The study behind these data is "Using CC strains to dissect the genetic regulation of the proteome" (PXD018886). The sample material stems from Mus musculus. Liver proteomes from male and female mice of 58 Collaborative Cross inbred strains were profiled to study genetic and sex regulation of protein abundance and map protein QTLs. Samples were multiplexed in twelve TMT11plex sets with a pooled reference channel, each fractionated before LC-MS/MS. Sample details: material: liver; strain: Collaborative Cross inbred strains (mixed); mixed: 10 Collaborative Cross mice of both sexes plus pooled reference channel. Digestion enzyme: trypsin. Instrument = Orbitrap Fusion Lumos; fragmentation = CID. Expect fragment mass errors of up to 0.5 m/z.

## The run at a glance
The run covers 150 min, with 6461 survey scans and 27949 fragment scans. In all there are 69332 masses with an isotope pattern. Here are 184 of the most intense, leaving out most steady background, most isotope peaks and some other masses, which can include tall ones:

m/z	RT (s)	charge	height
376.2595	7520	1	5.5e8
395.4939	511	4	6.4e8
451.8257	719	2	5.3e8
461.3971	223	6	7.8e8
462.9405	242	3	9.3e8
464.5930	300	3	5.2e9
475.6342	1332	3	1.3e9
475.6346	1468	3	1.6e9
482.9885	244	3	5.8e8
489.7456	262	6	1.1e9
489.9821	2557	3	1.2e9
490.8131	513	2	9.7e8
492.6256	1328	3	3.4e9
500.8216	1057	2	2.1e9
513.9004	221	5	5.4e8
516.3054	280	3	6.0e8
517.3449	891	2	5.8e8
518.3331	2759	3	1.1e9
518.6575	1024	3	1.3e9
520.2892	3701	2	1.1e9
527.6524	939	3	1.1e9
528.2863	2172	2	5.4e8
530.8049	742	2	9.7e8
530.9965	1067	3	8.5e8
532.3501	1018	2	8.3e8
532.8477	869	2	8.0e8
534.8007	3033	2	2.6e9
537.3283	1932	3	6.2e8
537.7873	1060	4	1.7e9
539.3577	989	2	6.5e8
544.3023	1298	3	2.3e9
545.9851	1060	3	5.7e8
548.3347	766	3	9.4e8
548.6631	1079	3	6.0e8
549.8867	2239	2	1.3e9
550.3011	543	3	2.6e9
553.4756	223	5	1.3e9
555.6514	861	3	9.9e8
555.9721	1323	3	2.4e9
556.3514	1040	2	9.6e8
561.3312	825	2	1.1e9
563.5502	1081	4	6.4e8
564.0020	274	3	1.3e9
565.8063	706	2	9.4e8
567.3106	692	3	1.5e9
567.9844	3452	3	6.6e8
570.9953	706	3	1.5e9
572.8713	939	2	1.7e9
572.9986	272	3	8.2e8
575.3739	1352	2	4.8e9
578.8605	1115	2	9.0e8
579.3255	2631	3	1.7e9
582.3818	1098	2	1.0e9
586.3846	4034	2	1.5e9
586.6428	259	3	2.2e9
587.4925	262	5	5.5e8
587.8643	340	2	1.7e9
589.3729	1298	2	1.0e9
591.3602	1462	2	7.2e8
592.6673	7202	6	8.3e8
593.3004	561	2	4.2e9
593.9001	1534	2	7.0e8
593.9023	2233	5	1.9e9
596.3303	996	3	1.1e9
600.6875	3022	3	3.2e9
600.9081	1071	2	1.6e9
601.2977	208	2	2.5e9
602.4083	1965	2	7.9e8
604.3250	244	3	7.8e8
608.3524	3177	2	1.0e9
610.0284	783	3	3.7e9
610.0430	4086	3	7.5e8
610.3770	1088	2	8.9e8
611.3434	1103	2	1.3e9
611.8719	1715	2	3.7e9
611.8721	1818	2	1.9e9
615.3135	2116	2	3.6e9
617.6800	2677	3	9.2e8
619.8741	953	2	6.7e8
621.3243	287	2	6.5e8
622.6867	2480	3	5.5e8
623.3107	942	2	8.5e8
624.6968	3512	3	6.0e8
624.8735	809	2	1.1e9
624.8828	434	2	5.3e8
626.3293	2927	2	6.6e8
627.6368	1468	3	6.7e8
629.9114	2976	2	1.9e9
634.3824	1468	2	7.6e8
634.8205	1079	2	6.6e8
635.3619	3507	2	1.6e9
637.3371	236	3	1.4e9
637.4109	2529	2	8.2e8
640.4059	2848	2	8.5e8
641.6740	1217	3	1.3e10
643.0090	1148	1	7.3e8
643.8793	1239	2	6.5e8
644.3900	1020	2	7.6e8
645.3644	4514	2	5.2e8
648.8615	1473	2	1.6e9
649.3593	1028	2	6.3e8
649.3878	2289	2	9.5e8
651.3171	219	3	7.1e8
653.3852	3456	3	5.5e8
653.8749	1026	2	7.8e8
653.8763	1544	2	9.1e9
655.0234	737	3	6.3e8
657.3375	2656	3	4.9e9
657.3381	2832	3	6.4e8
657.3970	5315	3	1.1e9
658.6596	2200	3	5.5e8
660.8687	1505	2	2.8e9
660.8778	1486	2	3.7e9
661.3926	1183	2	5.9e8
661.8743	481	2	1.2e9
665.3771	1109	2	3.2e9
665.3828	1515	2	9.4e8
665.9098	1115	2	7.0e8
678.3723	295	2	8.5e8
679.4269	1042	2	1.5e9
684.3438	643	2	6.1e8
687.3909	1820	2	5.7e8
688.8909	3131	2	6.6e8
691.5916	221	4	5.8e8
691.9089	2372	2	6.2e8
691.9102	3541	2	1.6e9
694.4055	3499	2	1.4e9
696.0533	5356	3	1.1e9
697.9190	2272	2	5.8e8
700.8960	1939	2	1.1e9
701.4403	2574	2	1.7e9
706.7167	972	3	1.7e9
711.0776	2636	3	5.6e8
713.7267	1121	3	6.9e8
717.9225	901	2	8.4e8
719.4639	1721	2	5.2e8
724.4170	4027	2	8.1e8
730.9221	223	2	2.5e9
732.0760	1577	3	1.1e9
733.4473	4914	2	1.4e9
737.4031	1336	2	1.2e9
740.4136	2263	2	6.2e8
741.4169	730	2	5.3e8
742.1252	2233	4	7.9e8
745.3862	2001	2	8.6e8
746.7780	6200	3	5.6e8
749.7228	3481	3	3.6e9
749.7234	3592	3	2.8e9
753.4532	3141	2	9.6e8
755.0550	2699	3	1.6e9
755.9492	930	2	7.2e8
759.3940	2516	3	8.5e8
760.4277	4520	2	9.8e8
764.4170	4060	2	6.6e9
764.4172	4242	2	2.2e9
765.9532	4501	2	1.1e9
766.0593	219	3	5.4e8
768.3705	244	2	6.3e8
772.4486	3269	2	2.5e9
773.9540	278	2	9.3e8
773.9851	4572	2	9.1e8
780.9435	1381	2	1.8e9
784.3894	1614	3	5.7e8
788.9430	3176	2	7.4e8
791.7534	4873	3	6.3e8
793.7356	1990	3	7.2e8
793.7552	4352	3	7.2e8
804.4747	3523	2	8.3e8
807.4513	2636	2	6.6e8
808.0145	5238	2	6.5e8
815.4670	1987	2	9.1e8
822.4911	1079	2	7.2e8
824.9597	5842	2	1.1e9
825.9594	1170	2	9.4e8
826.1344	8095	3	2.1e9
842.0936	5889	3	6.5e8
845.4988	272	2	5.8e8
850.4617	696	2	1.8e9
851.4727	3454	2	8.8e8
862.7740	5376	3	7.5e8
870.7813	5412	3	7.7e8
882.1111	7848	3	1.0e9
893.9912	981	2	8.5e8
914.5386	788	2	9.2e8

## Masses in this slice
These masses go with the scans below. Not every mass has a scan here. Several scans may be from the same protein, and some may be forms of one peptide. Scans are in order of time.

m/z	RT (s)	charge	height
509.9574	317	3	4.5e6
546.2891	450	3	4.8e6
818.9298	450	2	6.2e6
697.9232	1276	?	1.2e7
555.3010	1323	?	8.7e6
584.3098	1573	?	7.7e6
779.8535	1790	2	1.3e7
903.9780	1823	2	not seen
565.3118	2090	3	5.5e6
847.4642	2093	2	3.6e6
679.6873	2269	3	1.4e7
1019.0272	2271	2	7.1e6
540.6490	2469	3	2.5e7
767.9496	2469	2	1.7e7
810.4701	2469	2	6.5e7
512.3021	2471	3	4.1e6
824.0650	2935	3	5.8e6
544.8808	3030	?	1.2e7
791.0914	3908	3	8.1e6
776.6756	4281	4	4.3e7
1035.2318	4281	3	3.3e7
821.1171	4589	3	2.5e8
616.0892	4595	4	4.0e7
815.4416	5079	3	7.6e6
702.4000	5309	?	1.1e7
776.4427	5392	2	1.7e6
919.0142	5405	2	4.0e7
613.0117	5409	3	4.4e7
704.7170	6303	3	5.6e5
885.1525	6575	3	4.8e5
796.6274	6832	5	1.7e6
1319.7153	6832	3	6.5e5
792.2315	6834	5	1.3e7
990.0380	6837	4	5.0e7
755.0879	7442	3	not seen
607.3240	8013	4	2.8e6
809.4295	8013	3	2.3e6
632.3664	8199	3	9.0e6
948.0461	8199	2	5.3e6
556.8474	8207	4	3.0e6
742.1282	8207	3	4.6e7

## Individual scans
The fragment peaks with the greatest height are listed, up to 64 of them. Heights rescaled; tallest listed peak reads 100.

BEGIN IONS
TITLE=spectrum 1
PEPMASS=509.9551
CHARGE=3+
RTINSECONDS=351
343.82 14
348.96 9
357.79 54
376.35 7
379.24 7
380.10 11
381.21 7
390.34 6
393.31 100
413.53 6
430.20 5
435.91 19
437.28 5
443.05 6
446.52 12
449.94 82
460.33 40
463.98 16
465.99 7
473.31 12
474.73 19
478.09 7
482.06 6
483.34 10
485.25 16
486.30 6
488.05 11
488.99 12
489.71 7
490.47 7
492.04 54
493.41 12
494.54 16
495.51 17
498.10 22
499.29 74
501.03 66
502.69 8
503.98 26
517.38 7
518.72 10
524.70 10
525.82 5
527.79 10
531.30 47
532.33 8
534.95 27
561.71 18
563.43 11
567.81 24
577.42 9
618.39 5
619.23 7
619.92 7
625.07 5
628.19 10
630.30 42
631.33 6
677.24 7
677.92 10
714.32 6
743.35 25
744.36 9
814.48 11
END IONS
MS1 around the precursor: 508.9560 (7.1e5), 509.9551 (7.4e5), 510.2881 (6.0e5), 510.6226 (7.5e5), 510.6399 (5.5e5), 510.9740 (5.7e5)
Annotation:
| m/z | ion |
|---|---|
| 460.33 | y4+ |
| 531.30 | y5+ +A |
| 630.30 | y6+ +V |
| 743.35 | y7+ +L |
| 814.48 | y8+ +A |
| 577.42 | b3+ +(+229.16)-PYS |
| 714.32 | b4+ +H |
| 357.79 | b4++ |
| 393.31 | b5++ +A |
| 449.94 | b6++ +L |
| 499.29 | b7++ +V |
| 534.95 | b8++ +A |
| 563.43 | b9++ +G |
| 619.92 | b10++ +I |
| 532.33 | y5+ iso1 |
| 631.33 | y6+ iso1 |
| 744.36 | y7+ iso1 |
Sequence: (+229.16)-PYSHALVAGIDR (0.99)

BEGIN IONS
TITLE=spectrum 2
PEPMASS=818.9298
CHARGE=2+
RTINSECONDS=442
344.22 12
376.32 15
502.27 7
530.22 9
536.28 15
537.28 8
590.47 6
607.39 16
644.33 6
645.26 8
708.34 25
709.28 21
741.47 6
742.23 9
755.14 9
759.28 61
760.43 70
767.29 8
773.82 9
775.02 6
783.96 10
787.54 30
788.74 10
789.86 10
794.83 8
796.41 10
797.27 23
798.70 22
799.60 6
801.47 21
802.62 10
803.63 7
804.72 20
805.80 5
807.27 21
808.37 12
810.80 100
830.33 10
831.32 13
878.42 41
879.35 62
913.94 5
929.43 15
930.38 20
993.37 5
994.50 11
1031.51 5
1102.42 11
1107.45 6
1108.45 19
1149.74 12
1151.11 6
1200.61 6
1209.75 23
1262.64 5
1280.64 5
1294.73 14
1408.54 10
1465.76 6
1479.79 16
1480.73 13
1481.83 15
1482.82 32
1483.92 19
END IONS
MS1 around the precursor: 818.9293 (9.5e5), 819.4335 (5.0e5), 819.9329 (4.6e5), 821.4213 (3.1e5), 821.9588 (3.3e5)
Annotation:
| m/z | ion |
|---|---|
| 376.32 | y1+ +K(+229.16) |
| 536.28 | y2+ +C(+57.02) |
| 607.39 | y3+ +A |
| 708.34 | y4+ +T |
| 807.27 | y5+ +V |
| 878.42 | y6+ +A |
| 993.37 | y7+ +D |
| 1107.45 | y8+ +N |
| 344.22 | b1+ +(+229.16)-N |
| 530.22 | b2+ +W |
| 644.33 | b3+ +N |
| 759.28 | b4+ +D |
| 830.33 | b5+ +A |
| 929.43 | b6+ +V |
| 741.47 | b4-H2O+ |
| 742.23 | b4-NH3+ |
| 502.27 | a2+ |
| 810.80 | p-NH3++ |
| 808.37 | y5+ iso1 |
Sequence: (+229.16)-NWNDAVTAC(+57.02)K(+229.16) (0.99)

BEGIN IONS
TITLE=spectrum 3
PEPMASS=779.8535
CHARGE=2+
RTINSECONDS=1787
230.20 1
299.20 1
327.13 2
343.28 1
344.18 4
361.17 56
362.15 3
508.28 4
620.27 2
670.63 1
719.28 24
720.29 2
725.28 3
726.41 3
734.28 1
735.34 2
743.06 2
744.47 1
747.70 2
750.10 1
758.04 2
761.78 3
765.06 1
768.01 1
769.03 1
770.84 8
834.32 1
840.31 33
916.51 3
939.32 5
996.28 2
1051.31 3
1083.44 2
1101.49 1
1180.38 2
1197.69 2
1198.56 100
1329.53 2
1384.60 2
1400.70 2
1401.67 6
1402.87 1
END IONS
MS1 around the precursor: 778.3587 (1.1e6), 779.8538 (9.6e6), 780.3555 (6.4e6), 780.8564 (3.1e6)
Annotation:
| m/z | ion |
|---|---|
| 719.28 | y6+ |
| 1051.31 | y9+ +GC(+57.02)D |
| 1198.56 | y10+ +F |
| 508.28 | b2+ +(+229.16)-MF |
| 725.28 | b4+ +GC(+57.02) |
| 840.31 | b5+ +D |
| 939.32 | b6+ +V |
| 996.28 | b7+ +G |
| 1083.44 | b8+ +S |
| 1384.60 | b10+ +DW |
| 344.18 | y2-NH3+ |
| 361.17 | y2+ or b1+ |
| 770.84 | p-H2O++ |
| 720.29 | y6+ iso1 |
Sequence: (+229.16)-MFGC(+57.02)DVGSDWR (0.99)

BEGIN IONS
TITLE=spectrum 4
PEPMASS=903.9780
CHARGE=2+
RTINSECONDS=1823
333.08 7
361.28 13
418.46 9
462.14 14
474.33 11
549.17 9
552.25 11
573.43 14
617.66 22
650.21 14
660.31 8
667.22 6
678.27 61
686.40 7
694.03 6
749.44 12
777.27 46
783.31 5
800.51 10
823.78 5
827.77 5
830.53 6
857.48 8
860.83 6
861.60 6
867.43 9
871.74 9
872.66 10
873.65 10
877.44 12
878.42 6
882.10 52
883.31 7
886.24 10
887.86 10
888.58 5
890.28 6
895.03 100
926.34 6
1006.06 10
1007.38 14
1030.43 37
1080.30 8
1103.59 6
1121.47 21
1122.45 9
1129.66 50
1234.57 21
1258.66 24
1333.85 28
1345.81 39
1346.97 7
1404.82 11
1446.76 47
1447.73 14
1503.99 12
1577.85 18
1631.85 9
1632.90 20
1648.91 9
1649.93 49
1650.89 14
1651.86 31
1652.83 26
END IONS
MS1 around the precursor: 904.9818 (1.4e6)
Annotation:
| m/z | ion |
|---|---|
| 474.33 | y4+ |
| 573.43 | y5+ +V |
| 686.40 | y6+ +I |
| 800.51 | y7+ +N |
| 1030.43 | y9+ +ET |
| 1129.66 | y10+ +V |
| 1258.66 | y11+ +E |
| 1345.81 | y12+ +S |
| 1446.76 | y13+ +T |
| 361.28 | b1+ +(+229.16)-M |
| 462.14 | b2+ +T |
| 549.17 | b3+ +S |
| 678.27 | b4+ +E |
| 777.27 | b5+ +V |
| 1007.38 | b7+ +ET |
| 1121.47 | b8+ +N |
| 1234.57 | b9+ +I |
| 1333.85 | b10+ +V |
| 1404.82 | b11+ +A |
| 1503.99 | b12+ +V |
| 1632.90 | b13+ +E |
| 783.31 | y7-NH3+ |
| 660.31 | b4-H2O+ |
| 888.58 | b6-H2O+ |
| 1103.59 | b8-H2O+ |
| 333.08 | a1+ |
| 650.21 | a4+ |
| 749.44 | a5+ |
| 895.03 | p-H2O++ |
| 1122.45 | b8+ iso1 |
| 1346.97 | y12+ iso1 |
| 1447.73 | y13+ iso1 |
Sequence: (+229.16)-MTSEVETNIVAVER (0.99)

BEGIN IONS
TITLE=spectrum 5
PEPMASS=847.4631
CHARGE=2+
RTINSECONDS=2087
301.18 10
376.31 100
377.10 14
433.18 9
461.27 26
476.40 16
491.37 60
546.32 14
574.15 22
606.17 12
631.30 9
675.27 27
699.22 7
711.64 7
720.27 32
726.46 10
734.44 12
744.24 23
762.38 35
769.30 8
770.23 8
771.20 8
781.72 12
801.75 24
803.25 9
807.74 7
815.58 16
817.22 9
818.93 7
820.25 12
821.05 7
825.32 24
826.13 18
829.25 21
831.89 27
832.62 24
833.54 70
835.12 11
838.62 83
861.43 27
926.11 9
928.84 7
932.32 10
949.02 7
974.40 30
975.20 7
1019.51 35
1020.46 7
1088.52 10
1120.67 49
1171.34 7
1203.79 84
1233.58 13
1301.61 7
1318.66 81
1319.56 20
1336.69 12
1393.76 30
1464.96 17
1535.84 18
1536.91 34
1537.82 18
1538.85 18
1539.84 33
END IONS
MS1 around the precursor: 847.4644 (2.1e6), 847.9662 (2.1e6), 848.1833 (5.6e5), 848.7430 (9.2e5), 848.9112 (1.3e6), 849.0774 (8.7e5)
Annotation:
| m/z | ion |
|---|---|
| 376.31 | y1+ +K(+229.16) |
| 491.37 | y2+ +D |
| 606.17 | y3+ +D |
| 720.27 | y4+ +N |
| 833.54 | y5+ +L |
| 932.32 | y6+ +V |
| 1019.51 | y7+ +S |
| 1120.67 | y8+ +T |
| 1233.58 | y9+ +L |
| 1393.76 | y10+ +C(+57.02) |
| 301.18 | b1+ +(+229.16)-A |
| 461.27 | b2+ +C(+57.02) |
| 574.15 | b3+ +L |
| 675.27 | b4+ +T |
| 762.38 | b5+ +S |
| 861.43 | b6+ +V |
| 974.40 | b7+ +L |
| 1088.52 | b8+ +N |
| 1203.79 | b9+ +D |
| 1318.66 | b10+ +D |
| 1301.61 | b10-NH3+ |
| 433.18 | a2+ |
| 546.32 | a3+ |
| 734.44 | a5+ |
| 838.62 | p-H2O++ |
| 975.20 | b7+ iso1 |
| 1020.46 | y7+ iso1 |
| 1319.56 | b10+ iso1 |
Sequence: (+229.16)-AC(+57.02)LTSVLNDDK(+229.16) (0.99)

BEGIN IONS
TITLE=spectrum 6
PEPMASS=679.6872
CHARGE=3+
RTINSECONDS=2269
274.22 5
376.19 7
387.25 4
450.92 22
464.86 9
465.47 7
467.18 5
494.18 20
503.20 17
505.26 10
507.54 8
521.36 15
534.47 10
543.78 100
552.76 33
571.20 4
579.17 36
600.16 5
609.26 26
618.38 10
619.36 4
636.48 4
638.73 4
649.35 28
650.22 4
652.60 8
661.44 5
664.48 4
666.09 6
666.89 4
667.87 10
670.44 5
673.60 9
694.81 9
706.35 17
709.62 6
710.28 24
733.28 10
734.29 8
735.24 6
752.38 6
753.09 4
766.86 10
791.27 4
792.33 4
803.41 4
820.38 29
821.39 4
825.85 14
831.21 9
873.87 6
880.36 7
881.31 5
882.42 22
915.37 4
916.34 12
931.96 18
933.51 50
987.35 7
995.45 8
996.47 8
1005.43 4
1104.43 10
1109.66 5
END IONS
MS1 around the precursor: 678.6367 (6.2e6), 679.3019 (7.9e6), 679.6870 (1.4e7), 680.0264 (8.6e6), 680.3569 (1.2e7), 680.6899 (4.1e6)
Annotation:
| m/z | ion |
|---|---|
| 274.22 | y2+ +VR |
| 387.25 | y3+ +I |
| 649.35 | y5+ +DF |
| 706.35 | y6+ +G |
| 820.38 | y7+ +N |
| 933.51 | y8+ +L |
| 467.18 | y8++ |
| 661.44 | b4+ |
| 1005.43 | b7+ +QDT |
| 503.20 | b7++ |
| 1104.43 | b8+ +V |
| 552.76 | b8++ |
| 609.26 | b9++ +L |
| 694.81 | b11++ +NG |
| 752.38 | b12++ +D |
| 825.85 | b13++ +F |
| 882.42 | b14++ +I |
| 931.96 | b15++ +V |
| 803.41 | y7-NH3+ |
| 987.35 | b7-H2O+ |
| 543.78 | b8-H2O++ |
| 650.22 | y5+ iso1 |
| 821.39 | y7+ iso1 |
Sequence: (+229.16)-SQSEQDTVLNGDFIVR (0.99)

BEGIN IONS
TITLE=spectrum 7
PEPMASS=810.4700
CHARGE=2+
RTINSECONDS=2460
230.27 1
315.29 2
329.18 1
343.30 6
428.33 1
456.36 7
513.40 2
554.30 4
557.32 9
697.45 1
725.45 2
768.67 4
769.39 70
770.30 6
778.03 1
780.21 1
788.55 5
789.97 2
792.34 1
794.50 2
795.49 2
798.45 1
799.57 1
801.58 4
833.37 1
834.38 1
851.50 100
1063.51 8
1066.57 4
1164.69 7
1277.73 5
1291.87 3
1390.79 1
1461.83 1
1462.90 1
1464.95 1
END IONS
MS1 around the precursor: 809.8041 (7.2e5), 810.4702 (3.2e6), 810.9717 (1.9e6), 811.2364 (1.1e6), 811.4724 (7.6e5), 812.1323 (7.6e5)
Annotation:
| m/z | ion |
|---|---|
| 329.18 | y3+ +PGR |
| 554.30 | y5+ +PQ |
| 851.50 | y8+ +PSL |
| 1063.51 | y10+ +PD |
| 1164.69 | y11+ +T |
| 1277.73 | y12+ +I |
| 343.30 | b1+ +(+229.16)-L |
| 456.36 | b2+ +I |
| 557.32 | b3+ +T |
| 769.39 | b5+ +PD |
| 1066.57 | b8+ +PSL |
| 1291.87 | b10+ +PQ |
| 315.29 | a1+ |
| 801.58 | p-H2O++ |
| 770.30 | b5+ iso1 |
Sequence: (+229.16)-LITPDPSLPQPGR (0.99)

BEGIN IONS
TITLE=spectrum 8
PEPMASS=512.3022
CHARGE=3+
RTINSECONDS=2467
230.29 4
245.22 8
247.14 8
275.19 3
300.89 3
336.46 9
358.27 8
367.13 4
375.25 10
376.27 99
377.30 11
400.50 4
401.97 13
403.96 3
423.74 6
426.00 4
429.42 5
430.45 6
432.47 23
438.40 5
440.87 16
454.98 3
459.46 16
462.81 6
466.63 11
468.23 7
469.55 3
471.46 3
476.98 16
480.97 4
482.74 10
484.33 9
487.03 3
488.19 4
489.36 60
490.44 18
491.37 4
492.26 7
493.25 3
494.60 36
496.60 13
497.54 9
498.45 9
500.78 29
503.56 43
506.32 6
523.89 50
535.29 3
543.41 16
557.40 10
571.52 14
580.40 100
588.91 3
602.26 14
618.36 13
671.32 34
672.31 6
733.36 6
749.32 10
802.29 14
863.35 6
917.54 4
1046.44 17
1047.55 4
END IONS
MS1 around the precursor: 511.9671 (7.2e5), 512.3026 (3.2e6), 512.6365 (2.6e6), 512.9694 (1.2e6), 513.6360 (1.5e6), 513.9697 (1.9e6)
Annotation:
| m/z | ion |
|---|---|
| 376.27 | y1+ +K(+229.16) |
| 489.36 | y2+ +L |
| 245.22 | y2++ |
| 618.36 | y3+ +E |
| 733.36 | y4+ +D |
| 367.13 | y4++ |
| 496.60 | y6++ +QM |
| 430.45 | b2+ +(+229.16)-TV |
| 543.41 | b3+ +L |
| 671.32 | b4+ +Q |
| 336.46 | b4++ |
| 802.29 | b5+ +M |
| 401.97 | b5++ |
| 917.54 | b6+ +D |
| 459.46 | b6++ |
| 1046.44 | b7+ +E |
| 523.89 | b7++ |
| 580.40 | b8++ +L |
| 571.52 | b8-H2O++ |
| 377.30 | y1+ iso1 |
| 490.44 | y2+ iso1 |
| 672.31 | b4+ iso1 |
| 1047.55 | b7+ iso1 |
Sequence: (+229.16)-TVLQMDELK(+229.16) (0.99)

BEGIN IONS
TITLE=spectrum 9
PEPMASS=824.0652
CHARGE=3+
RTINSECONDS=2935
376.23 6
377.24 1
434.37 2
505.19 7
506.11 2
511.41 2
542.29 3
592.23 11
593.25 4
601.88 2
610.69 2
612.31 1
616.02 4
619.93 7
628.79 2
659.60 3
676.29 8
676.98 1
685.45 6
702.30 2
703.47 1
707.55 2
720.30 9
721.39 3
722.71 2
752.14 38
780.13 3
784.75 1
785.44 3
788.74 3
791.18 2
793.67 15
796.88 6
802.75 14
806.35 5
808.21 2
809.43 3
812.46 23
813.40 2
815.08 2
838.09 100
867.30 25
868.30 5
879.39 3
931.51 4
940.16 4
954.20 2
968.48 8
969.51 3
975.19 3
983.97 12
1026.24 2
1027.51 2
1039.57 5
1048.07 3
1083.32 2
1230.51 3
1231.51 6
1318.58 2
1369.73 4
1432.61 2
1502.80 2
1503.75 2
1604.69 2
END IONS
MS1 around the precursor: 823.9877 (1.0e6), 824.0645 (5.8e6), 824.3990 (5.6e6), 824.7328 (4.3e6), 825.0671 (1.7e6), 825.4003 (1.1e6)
Annotation:
| m/z | ion |
|---|---|
| 376.23 | y1+ +K(+229.16) |
| 505.19 | y2+ +E |
| 592.23 | y3+ +S |
| 720.30 | y4+ +Q |
| 867.30 | y5+ +F |
| 968.48 | y6+ +T |
| 879.39 | b6+ |
| 1026.24 | b7+ +M(+15.99) |
| 1230.51 | b9+ +GF |
| 752.14 | b12++ +SNA |
| 802.75 | b13++ +T |
| 1048.07 | b17++ |
| 685.45 | y10-H2O++ |
| 793.67 | b13-H2O++ or b13-NH3++ |
| 377.24 | y1+ iso1 |
| 506.11 | y2+ iso1 |
| 593.25 | y3+ iso1 |
| 721.39 | y4+ iso1 |
| 868.30 | y5+ iso1 |
| 969.51 | y6+ iso1 |
Sequence: (+229.16)-MAGNEFM(+15.99)GFSNATFQSEK(+229.16) (0.65); alternatively (+229.16)-M(+15.99)AGNEFMGFSNATFQSEK(+229.16) (0.35)
The doubt is over which residue is modified.

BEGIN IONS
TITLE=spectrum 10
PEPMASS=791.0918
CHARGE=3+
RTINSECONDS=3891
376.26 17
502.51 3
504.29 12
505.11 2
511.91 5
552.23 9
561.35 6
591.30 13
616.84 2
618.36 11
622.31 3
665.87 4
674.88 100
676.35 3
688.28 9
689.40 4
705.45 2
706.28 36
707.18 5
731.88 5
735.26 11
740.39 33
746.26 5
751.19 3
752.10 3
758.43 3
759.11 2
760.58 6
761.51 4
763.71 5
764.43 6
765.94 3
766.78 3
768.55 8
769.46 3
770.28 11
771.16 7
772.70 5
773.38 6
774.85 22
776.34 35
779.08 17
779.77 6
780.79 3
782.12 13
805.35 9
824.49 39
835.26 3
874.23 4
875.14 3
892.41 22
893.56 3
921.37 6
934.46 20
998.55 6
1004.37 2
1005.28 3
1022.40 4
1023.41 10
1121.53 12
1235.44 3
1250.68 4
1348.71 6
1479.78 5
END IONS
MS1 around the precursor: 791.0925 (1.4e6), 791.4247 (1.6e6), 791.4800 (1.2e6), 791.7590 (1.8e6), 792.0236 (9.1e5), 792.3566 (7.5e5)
Annotation:
| m/z | ion |
|---|---|
| 376.26 | y1+ +K(+229.16) |
| 504.29 | y2+ +Q |
| 591.30 | y3+ +S |
| 706.28 | y4+ +D |
| 805.35 | y5+ +V |
| 892.41 | y6+ +S |
| 1023.41 | y7+ +M |
| 1250.68 | y9+ +NL |
| 622.31 | b3+ +(+229.16)-QYT |
| 735.26 | b4+ +I |
| 921.37 | b6+ +GE |
| 1022.40 | b7+ +T |
| 1121.53 | b8+ +V |
| 561.35 | b8++ |
| 1235.44 | b9+ +N |
| 618.36 | b9++ |
| 1348.71 | b10+ +L |
| 674.88 | b10++ |
| 1479.78 | b11+ +M |
| 740.39 | b11++ |
| 934.46 | b15++ |
| 688.28 | y4-H2O+ |
| 1004.37 | b7-H2O+ |
| 552.23 | b8-H2O++ |
| 774.85 | b12-H2O++ |
| 824.49 | b13-H2O++ |
| 505.11 | y2+ iso1 |
| 689.40 | y4-H2O+ iso1 |
| 707.18 | y4+ iso1 |
| 893.56 | y6+ iso1 |
Sequence: (+229.16)-QYTIGETVNLMSVDSQK(+229.16) (0.99)

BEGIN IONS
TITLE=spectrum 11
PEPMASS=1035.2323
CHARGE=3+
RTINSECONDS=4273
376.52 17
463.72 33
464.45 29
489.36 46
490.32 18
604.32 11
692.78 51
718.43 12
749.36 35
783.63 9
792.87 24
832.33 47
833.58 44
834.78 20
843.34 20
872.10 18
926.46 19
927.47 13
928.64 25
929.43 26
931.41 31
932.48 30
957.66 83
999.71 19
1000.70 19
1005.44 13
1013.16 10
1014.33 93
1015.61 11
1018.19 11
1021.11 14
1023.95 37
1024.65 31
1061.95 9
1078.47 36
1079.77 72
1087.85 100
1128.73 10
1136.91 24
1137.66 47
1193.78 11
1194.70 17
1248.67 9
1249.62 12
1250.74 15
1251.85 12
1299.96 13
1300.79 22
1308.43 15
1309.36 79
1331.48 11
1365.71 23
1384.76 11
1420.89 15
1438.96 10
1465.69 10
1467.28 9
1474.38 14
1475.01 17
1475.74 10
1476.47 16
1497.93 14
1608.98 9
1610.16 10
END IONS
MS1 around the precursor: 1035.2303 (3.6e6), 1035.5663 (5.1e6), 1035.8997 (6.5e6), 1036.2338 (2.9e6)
Annotation:
| m/z | ion |
|---|---|
| 489.36 | y2+ +LK(+229.16) |
| 604.32 | y3+ +D |
| 718.43 | y4+ +N |
| 832.33 | y5+ +N |
| 931.41 | y6+ +V |
| 1078.47 | y7+ +F |
| 1248.67 | y9+ +GL |
| 926.46 | b6+ |
| 463.72 | b6++ |
| 692.78 | b10++ |
| 749.36 | b11++ +L |
| 792.87 | b12++ +S |
| 928.64 | b15++ +TGN |
| 1136.91 | b19++ |
| 1193.78 | b20++ +N |
| 1250.74 | b21++ +N |
| 1308.43 | b22++ +D |
| 1365.71 | b10-H2O+ |
| 843.34 | b13++ or y21-H2O+++ |
| 490.32 | y2+ iso1 |
| 927.47 | b6+ iso1 |
Sequence: (+229.16)-TLNRPDSELQLSTGNGLFVNNDLK(+229.16) (0.99)

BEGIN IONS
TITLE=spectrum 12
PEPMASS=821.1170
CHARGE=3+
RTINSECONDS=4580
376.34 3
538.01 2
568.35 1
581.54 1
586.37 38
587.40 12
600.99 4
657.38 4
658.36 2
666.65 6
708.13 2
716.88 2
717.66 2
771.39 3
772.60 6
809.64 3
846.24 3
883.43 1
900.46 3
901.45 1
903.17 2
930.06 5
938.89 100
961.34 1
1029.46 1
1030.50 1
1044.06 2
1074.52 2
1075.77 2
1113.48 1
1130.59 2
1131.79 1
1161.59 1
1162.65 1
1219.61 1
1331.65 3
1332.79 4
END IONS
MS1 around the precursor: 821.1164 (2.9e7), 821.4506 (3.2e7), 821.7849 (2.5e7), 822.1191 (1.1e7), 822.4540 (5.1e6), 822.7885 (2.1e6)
Annotation:
| m/z | ion |
|---|---|
| 376.34 | y1+ +K(+229.16) |
| 586.37 | y3+ +PL |
| 657.38 | y4+ +A |
| 771.39 | y5+ +N |
| 900.46 | y6+ +E |
| 1130.59 | y8+ +TE |
| 1074.52 | b8+ |
| 1161.59 | b9+ +S |
| 1331.65 | b11+ +GI |
| 716.88 | b12++ +T |
| 903.17 | b15++ +EEN |
| 938.89 | b16++ +A |
| 600.99 | b10-H2O++ |
| 587.40 | y3+ iso1 |
| 658.36 | y4+ iso1 |
| 901.45 | y6+ iso1 |
| 1162.65 | b9+ iso1 |
Sequence: (+229.16)-IFNNGADLSGITEENAPLK(+229.16) (0.99)

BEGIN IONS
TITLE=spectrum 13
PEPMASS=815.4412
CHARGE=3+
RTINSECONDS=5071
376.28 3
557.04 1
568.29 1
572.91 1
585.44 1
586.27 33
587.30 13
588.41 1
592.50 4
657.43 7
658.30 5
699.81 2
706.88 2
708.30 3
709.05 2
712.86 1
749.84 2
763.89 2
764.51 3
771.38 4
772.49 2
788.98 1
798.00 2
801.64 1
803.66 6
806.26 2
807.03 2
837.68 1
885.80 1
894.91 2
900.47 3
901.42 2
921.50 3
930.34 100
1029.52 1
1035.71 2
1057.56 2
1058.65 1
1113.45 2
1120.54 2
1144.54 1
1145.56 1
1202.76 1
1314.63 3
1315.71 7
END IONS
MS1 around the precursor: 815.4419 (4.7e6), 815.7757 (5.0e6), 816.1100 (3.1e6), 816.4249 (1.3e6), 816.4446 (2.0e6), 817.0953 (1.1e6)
Against scan 12, this peptide measures about 17.03 Da lighter. The peaks in common include that scan's y1+, y3+, y4+, y5+ and y6+. Shifted by that mass, divided by the ion's charge: that scan's b9+ to 1144.54, b11+ to 1314.63, b12++ to 708.30, b16++ to 930.34.
Annotation:
| m/z | ion |
|---|---|
| 376.28 | y1+ +K(+229.16) |
| 586.27 | y3+ +PL |
| 657.43 | y4+ +A |
| 771.38 | y5+ +N |
| 900.47 | y6+ +E |
| 1144.54 | b9+ |
| 1314.63 | b11+ +GI |
| 708.30 | b12++ +T |
| 930.34 | b16++ |
| 592.50 | b10-H2O++ |
| 763.89 | b13-H2O++ |
| 772.49 | y5+ iso1 |
| 901.42 | y6+ iso1 |
Sequence: (+229.16)-IFN(-17.03)NGADLSGITEENAPLK(+229.16) (0.60); alternatively (+229.16)-IFNN(-17.03)GADLSGITEENAPLK(+229.16) (0.10); alternatively something unlisted (0.30)
The doubt is over which residue is modified.

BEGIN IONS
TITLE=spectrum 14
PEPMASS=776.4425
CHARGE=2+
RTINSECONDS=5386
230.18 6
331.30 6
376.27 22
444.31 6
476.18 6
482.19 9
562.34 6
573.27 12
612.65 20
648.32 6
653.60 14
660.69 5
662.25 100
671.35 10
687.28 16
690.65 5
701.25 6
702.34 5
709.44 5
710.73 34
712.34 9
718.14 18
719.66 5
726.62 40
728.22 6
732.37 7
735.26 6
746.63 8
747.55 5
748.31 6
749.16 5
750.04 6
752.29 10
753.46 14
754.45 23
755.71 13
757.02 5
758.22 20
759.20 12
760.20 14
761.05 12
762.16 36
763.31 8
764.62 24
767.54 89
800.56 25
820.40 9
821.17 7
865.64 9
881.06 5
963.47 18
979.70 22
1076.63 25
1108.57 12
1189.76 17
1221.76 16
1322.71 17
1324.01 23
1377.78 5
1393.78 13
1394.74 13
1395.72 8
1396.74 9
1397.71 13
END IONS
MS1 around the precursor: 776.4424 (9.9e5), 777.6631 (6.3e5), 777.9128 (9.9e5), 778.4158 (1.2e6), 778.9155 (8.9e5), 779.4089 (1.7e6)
Annotation:
| m/z | ion |
|---|---|
| 476.18 | y4+ |
| 865.64 | y7+ +LYL |
| 979.70 | y8+ +N |
| 1108.57 | y9+ +E |
| 1221.76 | y10+ +L |
| 331.30 | b1+ +(+229.16)-T |
| 444.31 | b2+ +L |
| 573.27 | b3+ +E |
| 800.56 | b5+ +NL |
| 963.47 | b6+ +Y |
| 1076.63 | b7+ +L |
| 1189.76 | b8+ +L |
| 1377.78 | b10+ +MG |
| 767.54 | p-H2O++ |
Sequence: (+229.16)-TLENLYLLMGR (0.99)

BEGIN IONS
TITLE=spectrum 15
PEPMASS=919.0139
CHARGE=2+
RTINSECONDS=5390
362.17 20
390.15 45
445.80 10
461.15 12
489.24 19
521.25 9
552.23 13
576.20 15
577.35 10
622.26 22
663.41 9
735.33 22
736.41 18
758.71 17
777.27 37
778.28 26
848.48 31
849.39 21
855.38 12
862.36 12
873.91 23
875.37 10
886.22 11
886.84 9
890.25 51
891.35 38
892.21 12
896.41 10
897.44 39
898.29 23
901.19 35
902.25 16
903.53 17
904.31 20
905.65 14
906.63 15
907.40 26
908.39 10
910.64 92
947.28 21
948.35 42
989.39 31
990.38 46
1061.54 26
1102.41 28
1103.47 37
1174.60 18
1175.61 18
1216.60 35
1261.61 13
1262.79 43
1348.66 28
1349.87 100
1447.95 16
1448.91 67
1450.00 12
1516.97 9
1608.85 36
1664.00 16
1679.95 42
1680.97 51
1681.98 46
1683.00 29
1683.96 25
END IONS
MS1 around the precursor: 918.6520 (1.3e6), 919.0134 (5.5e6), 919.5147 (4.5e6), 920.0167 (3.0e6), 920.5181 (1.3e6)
Annotation:
| m/z | ion |
|---|---|
| 521.25 | y4+ |
| 622.26 | y5+ +T |
| 735.33 | y6+ +L |
| 848.48 | y7+ +L |
| 947.28 | y8+ +V |
| 1174.60 | y10+ +NI |
| 1261.61 | y11+ +S |
| 1348.66 | y12+ +S |
| 1447.95 | y13+ +V |
| 390.15 | b1+ +(+229.16)-C(+57.02) |
| 489.24 | b2+ +V |
| 576.20 | b3+ +S |
| 663.41 | b4+ +S |
| 777.27 | b5+ +N |
| 890.25 | b6+ +I |
| 989.39 | b7+ +V |
| 1102.41 | b8+ +L |
| 362.17 | a1+ |
| 461.15 | a2+ |
| 862.36 | a6+ |
| 849.39 | y7+ iso1 |
Sequence: (+229.16)-C(+57.02)VSSNIVLLTQAFR (0.99)

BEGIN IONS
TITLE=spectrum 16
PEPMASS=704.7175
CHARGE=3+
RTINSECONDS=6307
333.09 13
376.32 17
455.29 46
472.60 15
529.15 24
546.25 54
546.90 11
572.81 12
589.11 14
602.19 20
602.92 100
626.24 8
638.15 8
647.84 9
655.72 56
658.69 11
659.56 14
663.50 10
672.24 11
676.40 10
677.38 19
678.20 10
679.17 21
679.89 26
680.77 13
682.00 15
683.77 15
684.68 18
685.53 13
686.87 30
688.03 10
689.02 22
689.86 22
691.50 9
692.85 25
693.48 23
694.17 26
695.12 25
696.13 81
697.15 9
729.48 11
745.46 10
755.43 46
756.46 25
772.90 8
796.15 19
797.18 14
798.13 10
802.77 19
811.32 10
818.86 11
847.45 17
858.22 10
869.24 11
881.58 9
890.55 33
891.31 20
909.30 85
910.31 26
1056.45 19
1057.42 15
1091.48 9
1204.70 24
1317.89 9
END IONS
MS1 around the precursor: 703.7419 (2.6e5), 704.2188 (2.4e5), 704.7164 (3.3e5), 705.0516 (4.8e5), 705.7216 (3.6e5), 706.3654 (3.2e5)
Annotation:
| m/z | ion |
|---|---|
| 333.09 | y3+ +SAR |
| 638.15 | y6+ +M(+15.99)AS |
| 796.15 | y8+ +TG |
| 455.29 | y9++ +L |
| 679.17 | y13++ |
| 626.24 | b4+ |
| 755.43 | b5+ +E |
| 658.69 | b10++ |
| 811.32 | b13++ +TGM(+15.99) |
| 890.55 | b15++ +AS |
| 602.19 | y11++ or b9++ |
| 909.30 | y9+ or b7+ |
| 1056.45 | b8+ or y10+ |
| 756.46 | b5+ iso1 |
Sequence: (+229.16)-VAIIEPGFFLTGM(+15.99)ASSAR (0.99)

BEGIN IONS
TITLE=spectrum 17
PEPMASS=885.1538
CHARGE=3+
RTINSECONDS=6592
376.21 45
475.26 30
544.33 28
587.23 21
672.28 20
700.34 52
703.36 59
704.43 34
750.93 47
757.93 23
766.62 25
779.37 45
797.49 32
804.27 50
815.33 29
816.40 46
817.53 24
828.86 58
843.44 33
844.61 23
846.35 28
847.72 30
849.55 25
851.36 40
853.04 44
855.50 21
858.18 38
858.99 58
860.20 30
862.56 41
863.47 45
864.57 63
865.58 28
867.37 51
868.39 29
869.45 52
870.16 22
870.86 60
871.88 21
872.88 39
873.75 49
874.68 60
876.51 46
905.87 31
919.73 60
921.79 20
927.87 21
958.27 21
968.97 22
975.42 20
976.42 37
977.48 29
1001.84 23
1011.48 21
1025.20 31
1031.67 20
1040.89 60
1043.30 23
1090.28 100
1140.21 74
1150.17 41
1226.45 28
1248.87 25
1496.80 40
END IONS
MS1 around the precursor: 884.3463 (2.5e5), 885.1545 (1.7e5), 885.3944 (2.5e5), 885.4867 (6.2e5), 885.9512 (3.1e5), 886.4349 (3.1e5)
Annotation:
| m/z | ion |
|---|---|
| 376.21 | y1+ +K(+229.16) |
| 475.26 | y2+ +V |
| 703.36 | y4+ +EV |
| 816.40 | y5+ +L |
| 757.93 | y11++ |
| 815.33 | y12++ +D |
| 872.88 | y13++ +D |
| 587.23 | b3+ +(+229.16)-WGN |
| 700.34 | b4+ +I |
| 797.49 | b5+ +P |
| 851.36 | b13++ |
| 919.73 | b14++ +H |
| 976.42 | b15++ +L |
| 1040.89 | b16++ +E |
| 1090.28 | b17++ +V |
| 779.37 | b5-H2O+ |
| 1031.67 | b16-H2O++ |
| 672.28 | y9++ or a4+ |
| 968.97 | y15-NH3++ or y15-H2O++ |
| 704.43 | y4+ iso1 |
| 817.53 | y5+ iso1 |
Sequence: (+229.16)-WGNIPLDDAVQFN(+0.98)HLEVVK(+229.16) (0.60); alternatively (+229.16)-WGNIPLDDAVQ(+0.98)FNHLEVVK(+229.16) (0.35)
The doubt is over which residue is modified.

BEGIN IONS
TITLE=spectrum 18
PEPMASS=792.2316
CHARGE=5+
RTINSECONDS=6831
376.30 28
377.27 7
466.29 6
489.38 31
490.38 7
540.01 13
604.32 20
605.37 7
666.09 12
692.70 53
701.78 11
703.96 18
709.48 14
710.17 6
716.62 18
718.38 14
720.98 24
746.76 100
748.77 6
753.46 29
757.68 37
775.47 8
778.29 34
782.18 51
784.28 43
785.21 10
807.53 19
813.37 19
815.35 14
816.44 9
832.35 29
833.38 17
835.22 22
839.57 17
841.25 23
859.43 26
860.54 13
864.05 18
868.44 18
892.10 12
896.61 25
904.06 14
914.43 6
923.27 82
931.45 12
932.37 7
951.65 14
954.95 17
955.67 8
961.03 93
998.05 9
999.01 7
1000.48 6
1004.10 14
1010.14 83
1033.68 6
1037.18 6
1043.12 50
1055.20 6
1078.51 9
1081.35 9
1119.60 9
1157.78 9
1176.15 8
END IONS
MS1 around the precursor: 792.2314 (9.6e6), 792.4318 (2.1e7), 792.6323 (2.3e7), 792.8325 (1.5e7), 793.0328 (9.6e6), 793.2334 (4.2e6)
Compared with scan 11, the neutral mass is about 853.45 Da heavier. Shared peaks include scan 11's y2+, y3+, y4+, y5+, y6+ and y7+.
Annotation:
| m/z | ion |
|---|---|
| 376.30 | y1+ +K(+229.16) |
| 489.38 | y2+ +L |
| 604.32 | y3+ +D |
| 718.38 | y4+ +N |
| 832.35 | y5+ +N |
| 931.45 | y6+ +V |
| 466.29 | y6++ |
| 1078.51 | y7+ +F |
| 540.01 | y7++ |
| 955.67 | b6+ |
| 1055.20 | b16++ |
| 703.96 | b16+++ |
| 746.76 | b17+++ +Q |
| 813.37 | b19+++ +LS |
| 904.06 | b22+++ +TGN |
| 815.35 | y5-NH3+ |
| 914.43 | y6-NH3+ |
| 784.28 | b18+++ or b11++ |
| 377.27 | y1+ iso1 |
| 490.38 | y2+ iso1 |
| 605.37 | y3+ iso1 |
| 816.44 | y5-NH3+ iso1 |
| 833.38 | y5+ iso1 |
| 932.37 | y6+ iso1 |
Sequence: (+229.16)-SFQHLLQTLNRPDSELQLSTGNGLFVNNDLK(+229.16) (0.99)

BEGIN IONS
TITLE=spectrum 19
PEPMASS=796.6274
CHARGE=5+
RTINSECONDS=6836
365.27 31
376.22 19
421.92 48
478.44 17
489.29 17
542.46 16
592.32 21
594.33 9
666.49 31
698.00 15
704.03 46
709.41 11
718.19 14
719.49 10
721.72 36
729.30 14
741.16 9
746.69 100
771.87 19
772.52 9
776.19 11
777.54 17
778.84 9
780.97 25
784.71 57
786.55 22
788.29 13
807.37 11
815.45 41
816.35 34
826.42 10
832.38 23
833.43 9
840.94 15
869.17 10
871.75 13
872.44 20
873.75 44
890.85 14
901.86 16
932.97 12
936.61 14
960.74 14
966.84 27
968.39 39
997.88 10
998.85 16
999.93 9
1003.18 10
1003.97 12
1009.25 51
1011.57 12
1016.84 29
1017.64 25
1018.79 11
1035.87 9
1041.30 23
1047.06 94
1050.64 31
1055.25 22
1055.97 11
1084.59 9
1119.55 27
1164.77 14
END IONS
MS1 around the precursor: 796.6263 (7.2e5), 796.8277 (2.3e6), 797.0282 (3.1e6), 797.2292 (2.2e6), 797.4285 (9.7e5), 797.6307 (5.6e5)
Annotation: none made
Sequence: unidentified

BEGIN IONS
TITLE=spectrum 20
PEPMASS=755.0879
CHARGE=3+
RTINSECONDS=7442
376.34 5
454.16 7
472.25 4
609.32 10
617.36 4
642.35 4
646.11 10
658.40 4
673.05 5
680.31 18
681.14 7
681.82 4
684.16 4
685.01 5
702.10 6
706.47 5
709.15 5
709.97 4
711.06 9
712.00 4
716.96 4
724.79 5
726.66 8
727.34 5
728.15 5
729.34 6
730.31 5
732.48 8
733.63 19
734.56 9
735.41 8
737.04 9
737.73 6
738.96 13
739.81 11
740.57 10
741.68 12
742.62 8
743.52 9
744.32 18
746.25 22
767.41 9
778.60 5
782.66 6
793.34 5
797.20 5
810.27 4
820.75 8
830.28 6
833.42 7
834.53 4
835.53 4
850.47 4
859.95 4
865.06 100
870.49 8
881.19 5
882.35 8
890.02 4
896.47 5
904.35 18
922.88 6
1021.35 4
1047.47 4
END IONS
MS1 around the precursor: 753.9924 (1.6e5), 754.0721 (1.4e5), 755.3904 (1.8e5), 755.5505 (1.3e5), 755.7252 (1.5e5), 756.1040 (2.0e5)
Annotation:
| m/z | ion |
|---|---|
| 609.32 | y5+ |
| 680.31 | y6+ +A |
| 793.34 | y7+ +L |
| 737.04 | y13++ |
| 904.35 | b5+ |
| 896.47 | b13++ |
| 681.14 | y6+ iso1 |
Sequence: (+229.16)-IM(+15.99)DWLPQIDLLAHPSIR (0.90)

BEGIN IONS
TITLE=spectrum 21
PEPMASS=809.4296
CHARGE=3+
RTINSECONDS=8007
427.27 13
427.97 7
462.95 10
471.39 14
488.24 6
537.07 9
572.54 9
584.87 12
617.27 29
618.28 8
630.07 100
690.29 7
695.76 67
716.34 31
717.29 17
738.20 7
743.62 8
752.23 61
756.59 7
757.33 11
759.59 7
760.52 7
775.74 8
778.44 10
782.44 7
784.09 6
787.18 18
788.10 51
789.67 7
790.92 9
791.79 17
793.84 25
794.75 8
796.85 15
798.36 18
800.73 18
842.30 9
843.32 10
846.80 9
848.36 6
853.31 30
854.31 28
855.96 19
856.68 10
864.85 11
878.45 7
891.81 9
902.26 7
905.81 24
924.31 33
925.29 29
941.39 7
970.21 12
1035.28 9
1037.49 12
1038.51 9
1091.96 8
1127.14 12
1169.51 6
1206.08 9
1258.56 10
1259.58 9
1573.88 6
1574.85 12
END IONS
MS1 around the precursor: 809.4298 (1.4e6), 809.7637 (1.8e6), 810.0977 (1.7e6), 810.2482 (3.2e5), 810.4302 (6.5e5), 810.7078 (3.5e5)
Annotation:
| m/z | ion |
|---|---|
| 488.24 | y4+ |
| 617.27 | y5+ +E |
| 716.34 | y6+ +V |
| 853.31 | y7+ +H |
| 427.27 | y7++ |
| 924.31 | y8+ +A |
| 1037.49 | y9+ +L |
| 584.87 | y10++ +M |
| 757.33 | b4+ |
| 941.39 | b6+ +AL |
| 537.07 | b7++ +M |
| 572.54 | b8++ +A |
| 1258.56 | b9+ +D |
| 630.07 | b9++ |
| 695.76 | b10++ +M |
| 752.23 | b11++ +L |
| 1573.88 | b12+ +A |
| 787.18 | b12++ |
| 855.96 | b13++ +H |
| 905.81 | b14++ +V |
| 970.21 | b15++ +E |
| 690.29 | b16+++ +E |
| 790.92 | y14-H2O++ |
| 778.44 | b12-H2O++ |
| 471.39 | b6++ or a2+ |
| 618.28 | y5+ iso1 |
| 717.29 | y6+ iso1 |
| 1038.51 | y9+ iso1 |
| 1259.58 | b9+ iso1 |
Sequence: (+229.16)-RLEEALMADMLAHVEELAR (0.99)

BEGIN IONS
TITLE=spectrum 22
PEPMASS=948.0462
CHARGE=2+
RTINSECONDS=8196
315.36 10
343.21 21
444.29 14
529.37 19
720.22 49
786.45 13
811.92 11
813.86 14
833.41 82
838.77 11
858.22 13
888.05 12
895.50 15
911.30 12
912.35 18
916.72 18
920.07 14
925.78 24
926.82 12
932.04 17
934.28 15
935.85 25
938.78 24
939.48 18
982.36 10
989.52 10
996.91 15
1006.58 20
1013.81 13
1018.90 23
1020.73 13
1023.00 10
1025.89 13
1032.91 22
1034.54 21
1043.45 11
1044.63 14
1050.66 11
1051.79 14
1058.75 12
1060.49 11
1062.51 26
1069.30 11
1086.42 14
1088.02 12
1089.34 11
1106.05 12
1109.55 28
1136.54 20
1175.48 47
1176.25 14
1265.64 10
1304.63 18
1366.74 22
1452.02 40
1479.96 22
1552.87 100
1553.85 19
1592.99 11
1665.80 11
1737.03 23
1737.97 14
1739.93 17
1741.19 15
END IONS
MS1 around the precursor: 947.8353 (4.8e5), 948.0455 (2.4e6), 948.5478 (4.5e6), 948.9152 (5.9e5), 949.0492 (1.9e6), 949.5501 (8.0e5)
Annotation:
| m/z | ion |
|---|---|
| 529.37 | y4+ |
| 786.45 | y6+ +QE |
| 1062.51 | y8+ +IY |
| 1175.48 | y9+ +L |
| 1304.63 | y10+ +E |
| 1452.02 | y11+ +F |
| 1552.87 | y12+ +T |
| 343.21 | b1+ +(+229.16)-I |
| 444.29 | b2+ +T |
| 720.22 | b4+ +FE |
| 833.41 | b5+ +L |
| 1109.55 | b7+ +IY |
| 1366.74 | b9+ +QE |
| 1479.96 | b10+ +L |
| 1592.99 | b11+ +L |
| 315.36 | a1+ |
| 1553.85 | y12+ iso1 |
Sequence: (+229.16)-ITFELIYQELLQR (0.99)

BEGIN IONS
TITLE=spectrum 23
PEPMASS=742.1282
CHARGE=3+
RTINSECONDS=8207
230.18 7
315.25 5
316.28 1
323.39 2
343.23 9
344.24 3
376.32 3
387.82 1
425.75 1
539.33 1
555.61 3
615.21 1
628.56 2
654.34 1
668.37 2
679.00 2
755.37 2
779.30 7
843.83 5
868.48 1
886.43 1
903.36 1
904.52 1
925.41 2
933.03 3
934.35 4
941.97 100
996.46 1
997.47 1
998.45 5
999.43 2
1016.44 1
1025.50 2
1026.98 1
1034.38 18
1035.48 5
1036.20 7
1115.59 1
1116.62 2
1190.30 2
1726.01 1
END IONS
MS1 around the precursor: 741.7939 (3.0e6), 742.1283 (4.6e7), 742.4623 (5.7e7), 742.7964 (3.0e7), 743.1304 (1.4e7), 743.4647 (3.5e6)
Annotation:
| m/z | ion |
|---|---|
| 376.32 | y1+ +K(+229.16) |
| 779.30 | y11++ |
| 843.83 | y12++ +E |
| 941.97 | y14++ +PV |
| 343.23 | b1+ +(+229.16)-L |
| 555.61 | b8++ |
| 998.45 | y6-H2O+ |
| 315.25 | a1+ |
| 999.43 | y6-H2O+ iso1 |
Sequence: (+229.16)-LPVESIQIVLEELRK(+229.16) (0.99)

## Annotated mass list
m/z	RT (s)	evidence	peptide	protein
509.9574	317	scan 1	(+229.16)-PYSHALVAGIDR	Rpl27
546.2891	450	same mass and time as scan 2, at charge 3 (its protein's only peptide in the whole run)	(+229.16)-NWNDAVTAC(+57.02)K(+229.16)	Cd209b (rests on one peptide)
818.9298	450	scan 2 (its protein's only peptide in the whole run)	(+229.16)-NWNDAVTAC(+57.02)K(+229.16)	Cd209b (rests on one peptide)
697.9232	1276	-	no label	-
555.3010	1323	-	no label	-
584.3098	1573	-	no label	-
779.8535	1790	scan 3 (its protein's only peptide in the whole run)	(+229.16)-MFGC(+57.02)DVGSDWR	H2-K1 (rests on one peptide)
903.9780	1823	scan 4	(+229.16)-MTSEVETNIVAVER	Abcc2
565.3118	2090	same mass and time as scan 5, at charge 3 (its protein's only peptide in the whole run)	(+229.16)-AC(+57.02)LTSVLNDDK(+229.16)	Cyp2c70 (rests on one peptide)
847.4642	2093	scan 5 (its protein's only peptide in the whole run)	(+229.16)-AC(+57.02)LTSVLNDDK(+229.16)	Cyp2c70 (rests on one peptide)
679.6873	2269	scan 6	(+229.16)-SQSEQDTVLNGDFIVR	Itih4
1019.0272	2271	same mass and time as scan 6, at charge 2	(+229.16)-SQSEQDTVLNGDFIVR	Itih4
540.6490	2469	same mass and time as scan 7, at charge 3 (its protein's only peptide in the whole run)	(+229.16)-LITPDPSLPQPGR	Slc6a12 (rests on one peptide)
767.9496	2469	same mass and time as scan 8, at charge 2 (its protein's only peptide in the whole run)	(+229.16)-TVLQMDELK(+229.16)	Mtrex (rests on one peptide)
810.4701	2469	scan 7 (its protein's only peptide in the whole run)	(+229.16)-LITPDPSLPQPGR	Slc6a12 (rests on one peptide)
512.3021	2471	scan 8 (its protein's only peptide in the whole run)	(+229.16)-TVLQMDELK(+229.16)	Mtrex (rests on one peptide)
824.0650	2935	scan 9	(+229.16)-MAGNEFM(+15.99)GFSNATFQSEK(+229.16) (site uncertain)	Gls2
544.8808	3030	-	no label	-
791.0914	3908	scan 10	(+229.16)-QYTIGETVNLMSVDSQK(+229.16)	Abcc2
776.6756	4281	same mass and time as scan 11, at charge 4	(+229.16)-TLNRPDSELQLSTGNGLFVNNDLK(+229.16)	Serpina1b (or a close relative)
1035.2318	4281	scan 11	(+229.16)-TLNRPDSELQLSTGNGLFVNNDLK(+229.16)	Serpina1b (or a close relative)
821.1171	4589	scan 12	(+229.16)-IFNNGADLSGITEENAPLK(+229.16)	Serpina1b (or a close relative)
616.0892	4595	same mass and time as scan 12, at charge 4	(+229.16)-IFNNGADLSGITEENAPLK(+229.16)	Serpina1b (or a close relative)
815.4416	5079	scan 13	(+229.16)-IFN(-17.03)NGADLSGITEENAPLK(+229.16) (uncertain)	Serpina1b (or a close relative), if the peptide is right
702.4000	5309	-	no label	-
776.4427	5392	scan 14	(+229.16)-TLENLYLLMGR	Efl1
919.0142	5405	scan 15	(+229.16)-C(+57.02)VSSNIVLLTQAFR	Gls2
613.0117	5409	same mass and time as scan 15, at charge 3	(+229.16)-C(+57.02)VSSNIVLLTQAFR	Gls2
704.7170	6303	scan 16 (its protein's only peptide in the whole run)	(+229.16)-VAIIEPGFFLTGM(+15.99)ASSAR	Rdh19 (rests on one peptide)
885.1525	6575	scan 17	(+229.16)-WGNIPLDDAVQFN(+0.98)HLEVVK(+229.16) (site uncertain)	Gls2
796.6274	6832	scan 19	no label	-
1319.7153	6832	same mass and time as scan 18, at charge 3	(+229.16)-SFQHLLQTLNRPDSELQLSTGNGLFVNNDLK(+229.16)	Serpina1b (or a close relative)
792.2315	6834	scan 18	(+229.16)-SFQHLLQTLNRPDSELQLSTGNGLFVNNDLK(+229.16)	Serpina1b (or a close relative)
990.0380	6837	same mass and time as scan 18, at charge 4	(+229.16)-SFQHLLQTLNRPDSELQLSTGNGLFVNNDLK(+229.16)	Serpina1b (or a close relative)
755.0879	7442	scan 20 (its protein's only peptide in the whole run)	(+229.16)-IM(+15.99)DWLPQIDLLAHPSIR	Ugt3a1 (rests on one peptide)
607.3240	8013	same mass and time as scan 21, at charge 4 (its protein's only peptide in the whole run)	(+229.16)-RLEEALMADMLAHVEELAR	Mbd3 (rests on one peptide)
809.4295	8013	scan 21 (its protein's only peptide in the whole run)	(+229.16)-RLEEALMADMLAHVEELAR	Mbd3 (rests on one peptide)
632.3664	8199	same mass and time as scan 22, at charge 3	(+229.16)-ITFELIYQELLQR	Itih4
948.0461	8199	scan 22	(+229.16)-ITFELIYQELLQR	Itih4
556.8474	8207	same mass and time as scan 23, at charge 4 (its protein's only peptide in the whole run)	(+229.16)-LPVESIQIVLEELRK(+229.16)	Vps25 (rests on one peptide)
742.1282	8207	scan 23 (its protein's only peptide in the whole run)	(+229.16)-LPVESIQIVLEELRK(+229.16)	Vps25 (rests on one peptide)

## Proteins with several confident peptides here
- Scans 4 and 10: 2 peptides of ATP-binding cassette sub-family C member 2 (Abcc2, Q8VI47). These scans cover residues 412-428 and 1256-1269 of its 1543 residues.
- Scans 6 and 22: 2 peptides of Inter alpha-trypsin inhibitor, heavy chain 4 (Itih4, A6X935). These scans cover residues 140-152 and 225-240 of its 942 residues.
- Scans 9, 15 and 17: 3 peptides of Glutaminase liver isoform, mitochondrial (Gls2, Q571F8). These scans cover residues 136-149, 298-315 and 552-570 of its 602 residues.
- Scans 11, 12 and 18: 3 peptides of Alpha-1-antitrypsin 1-2 (Serpina1b, P22599). These scans cover residues 113-143 and 329-347 of its 413 residues. Each could also come from a close relative. Scan 13 may belong here too.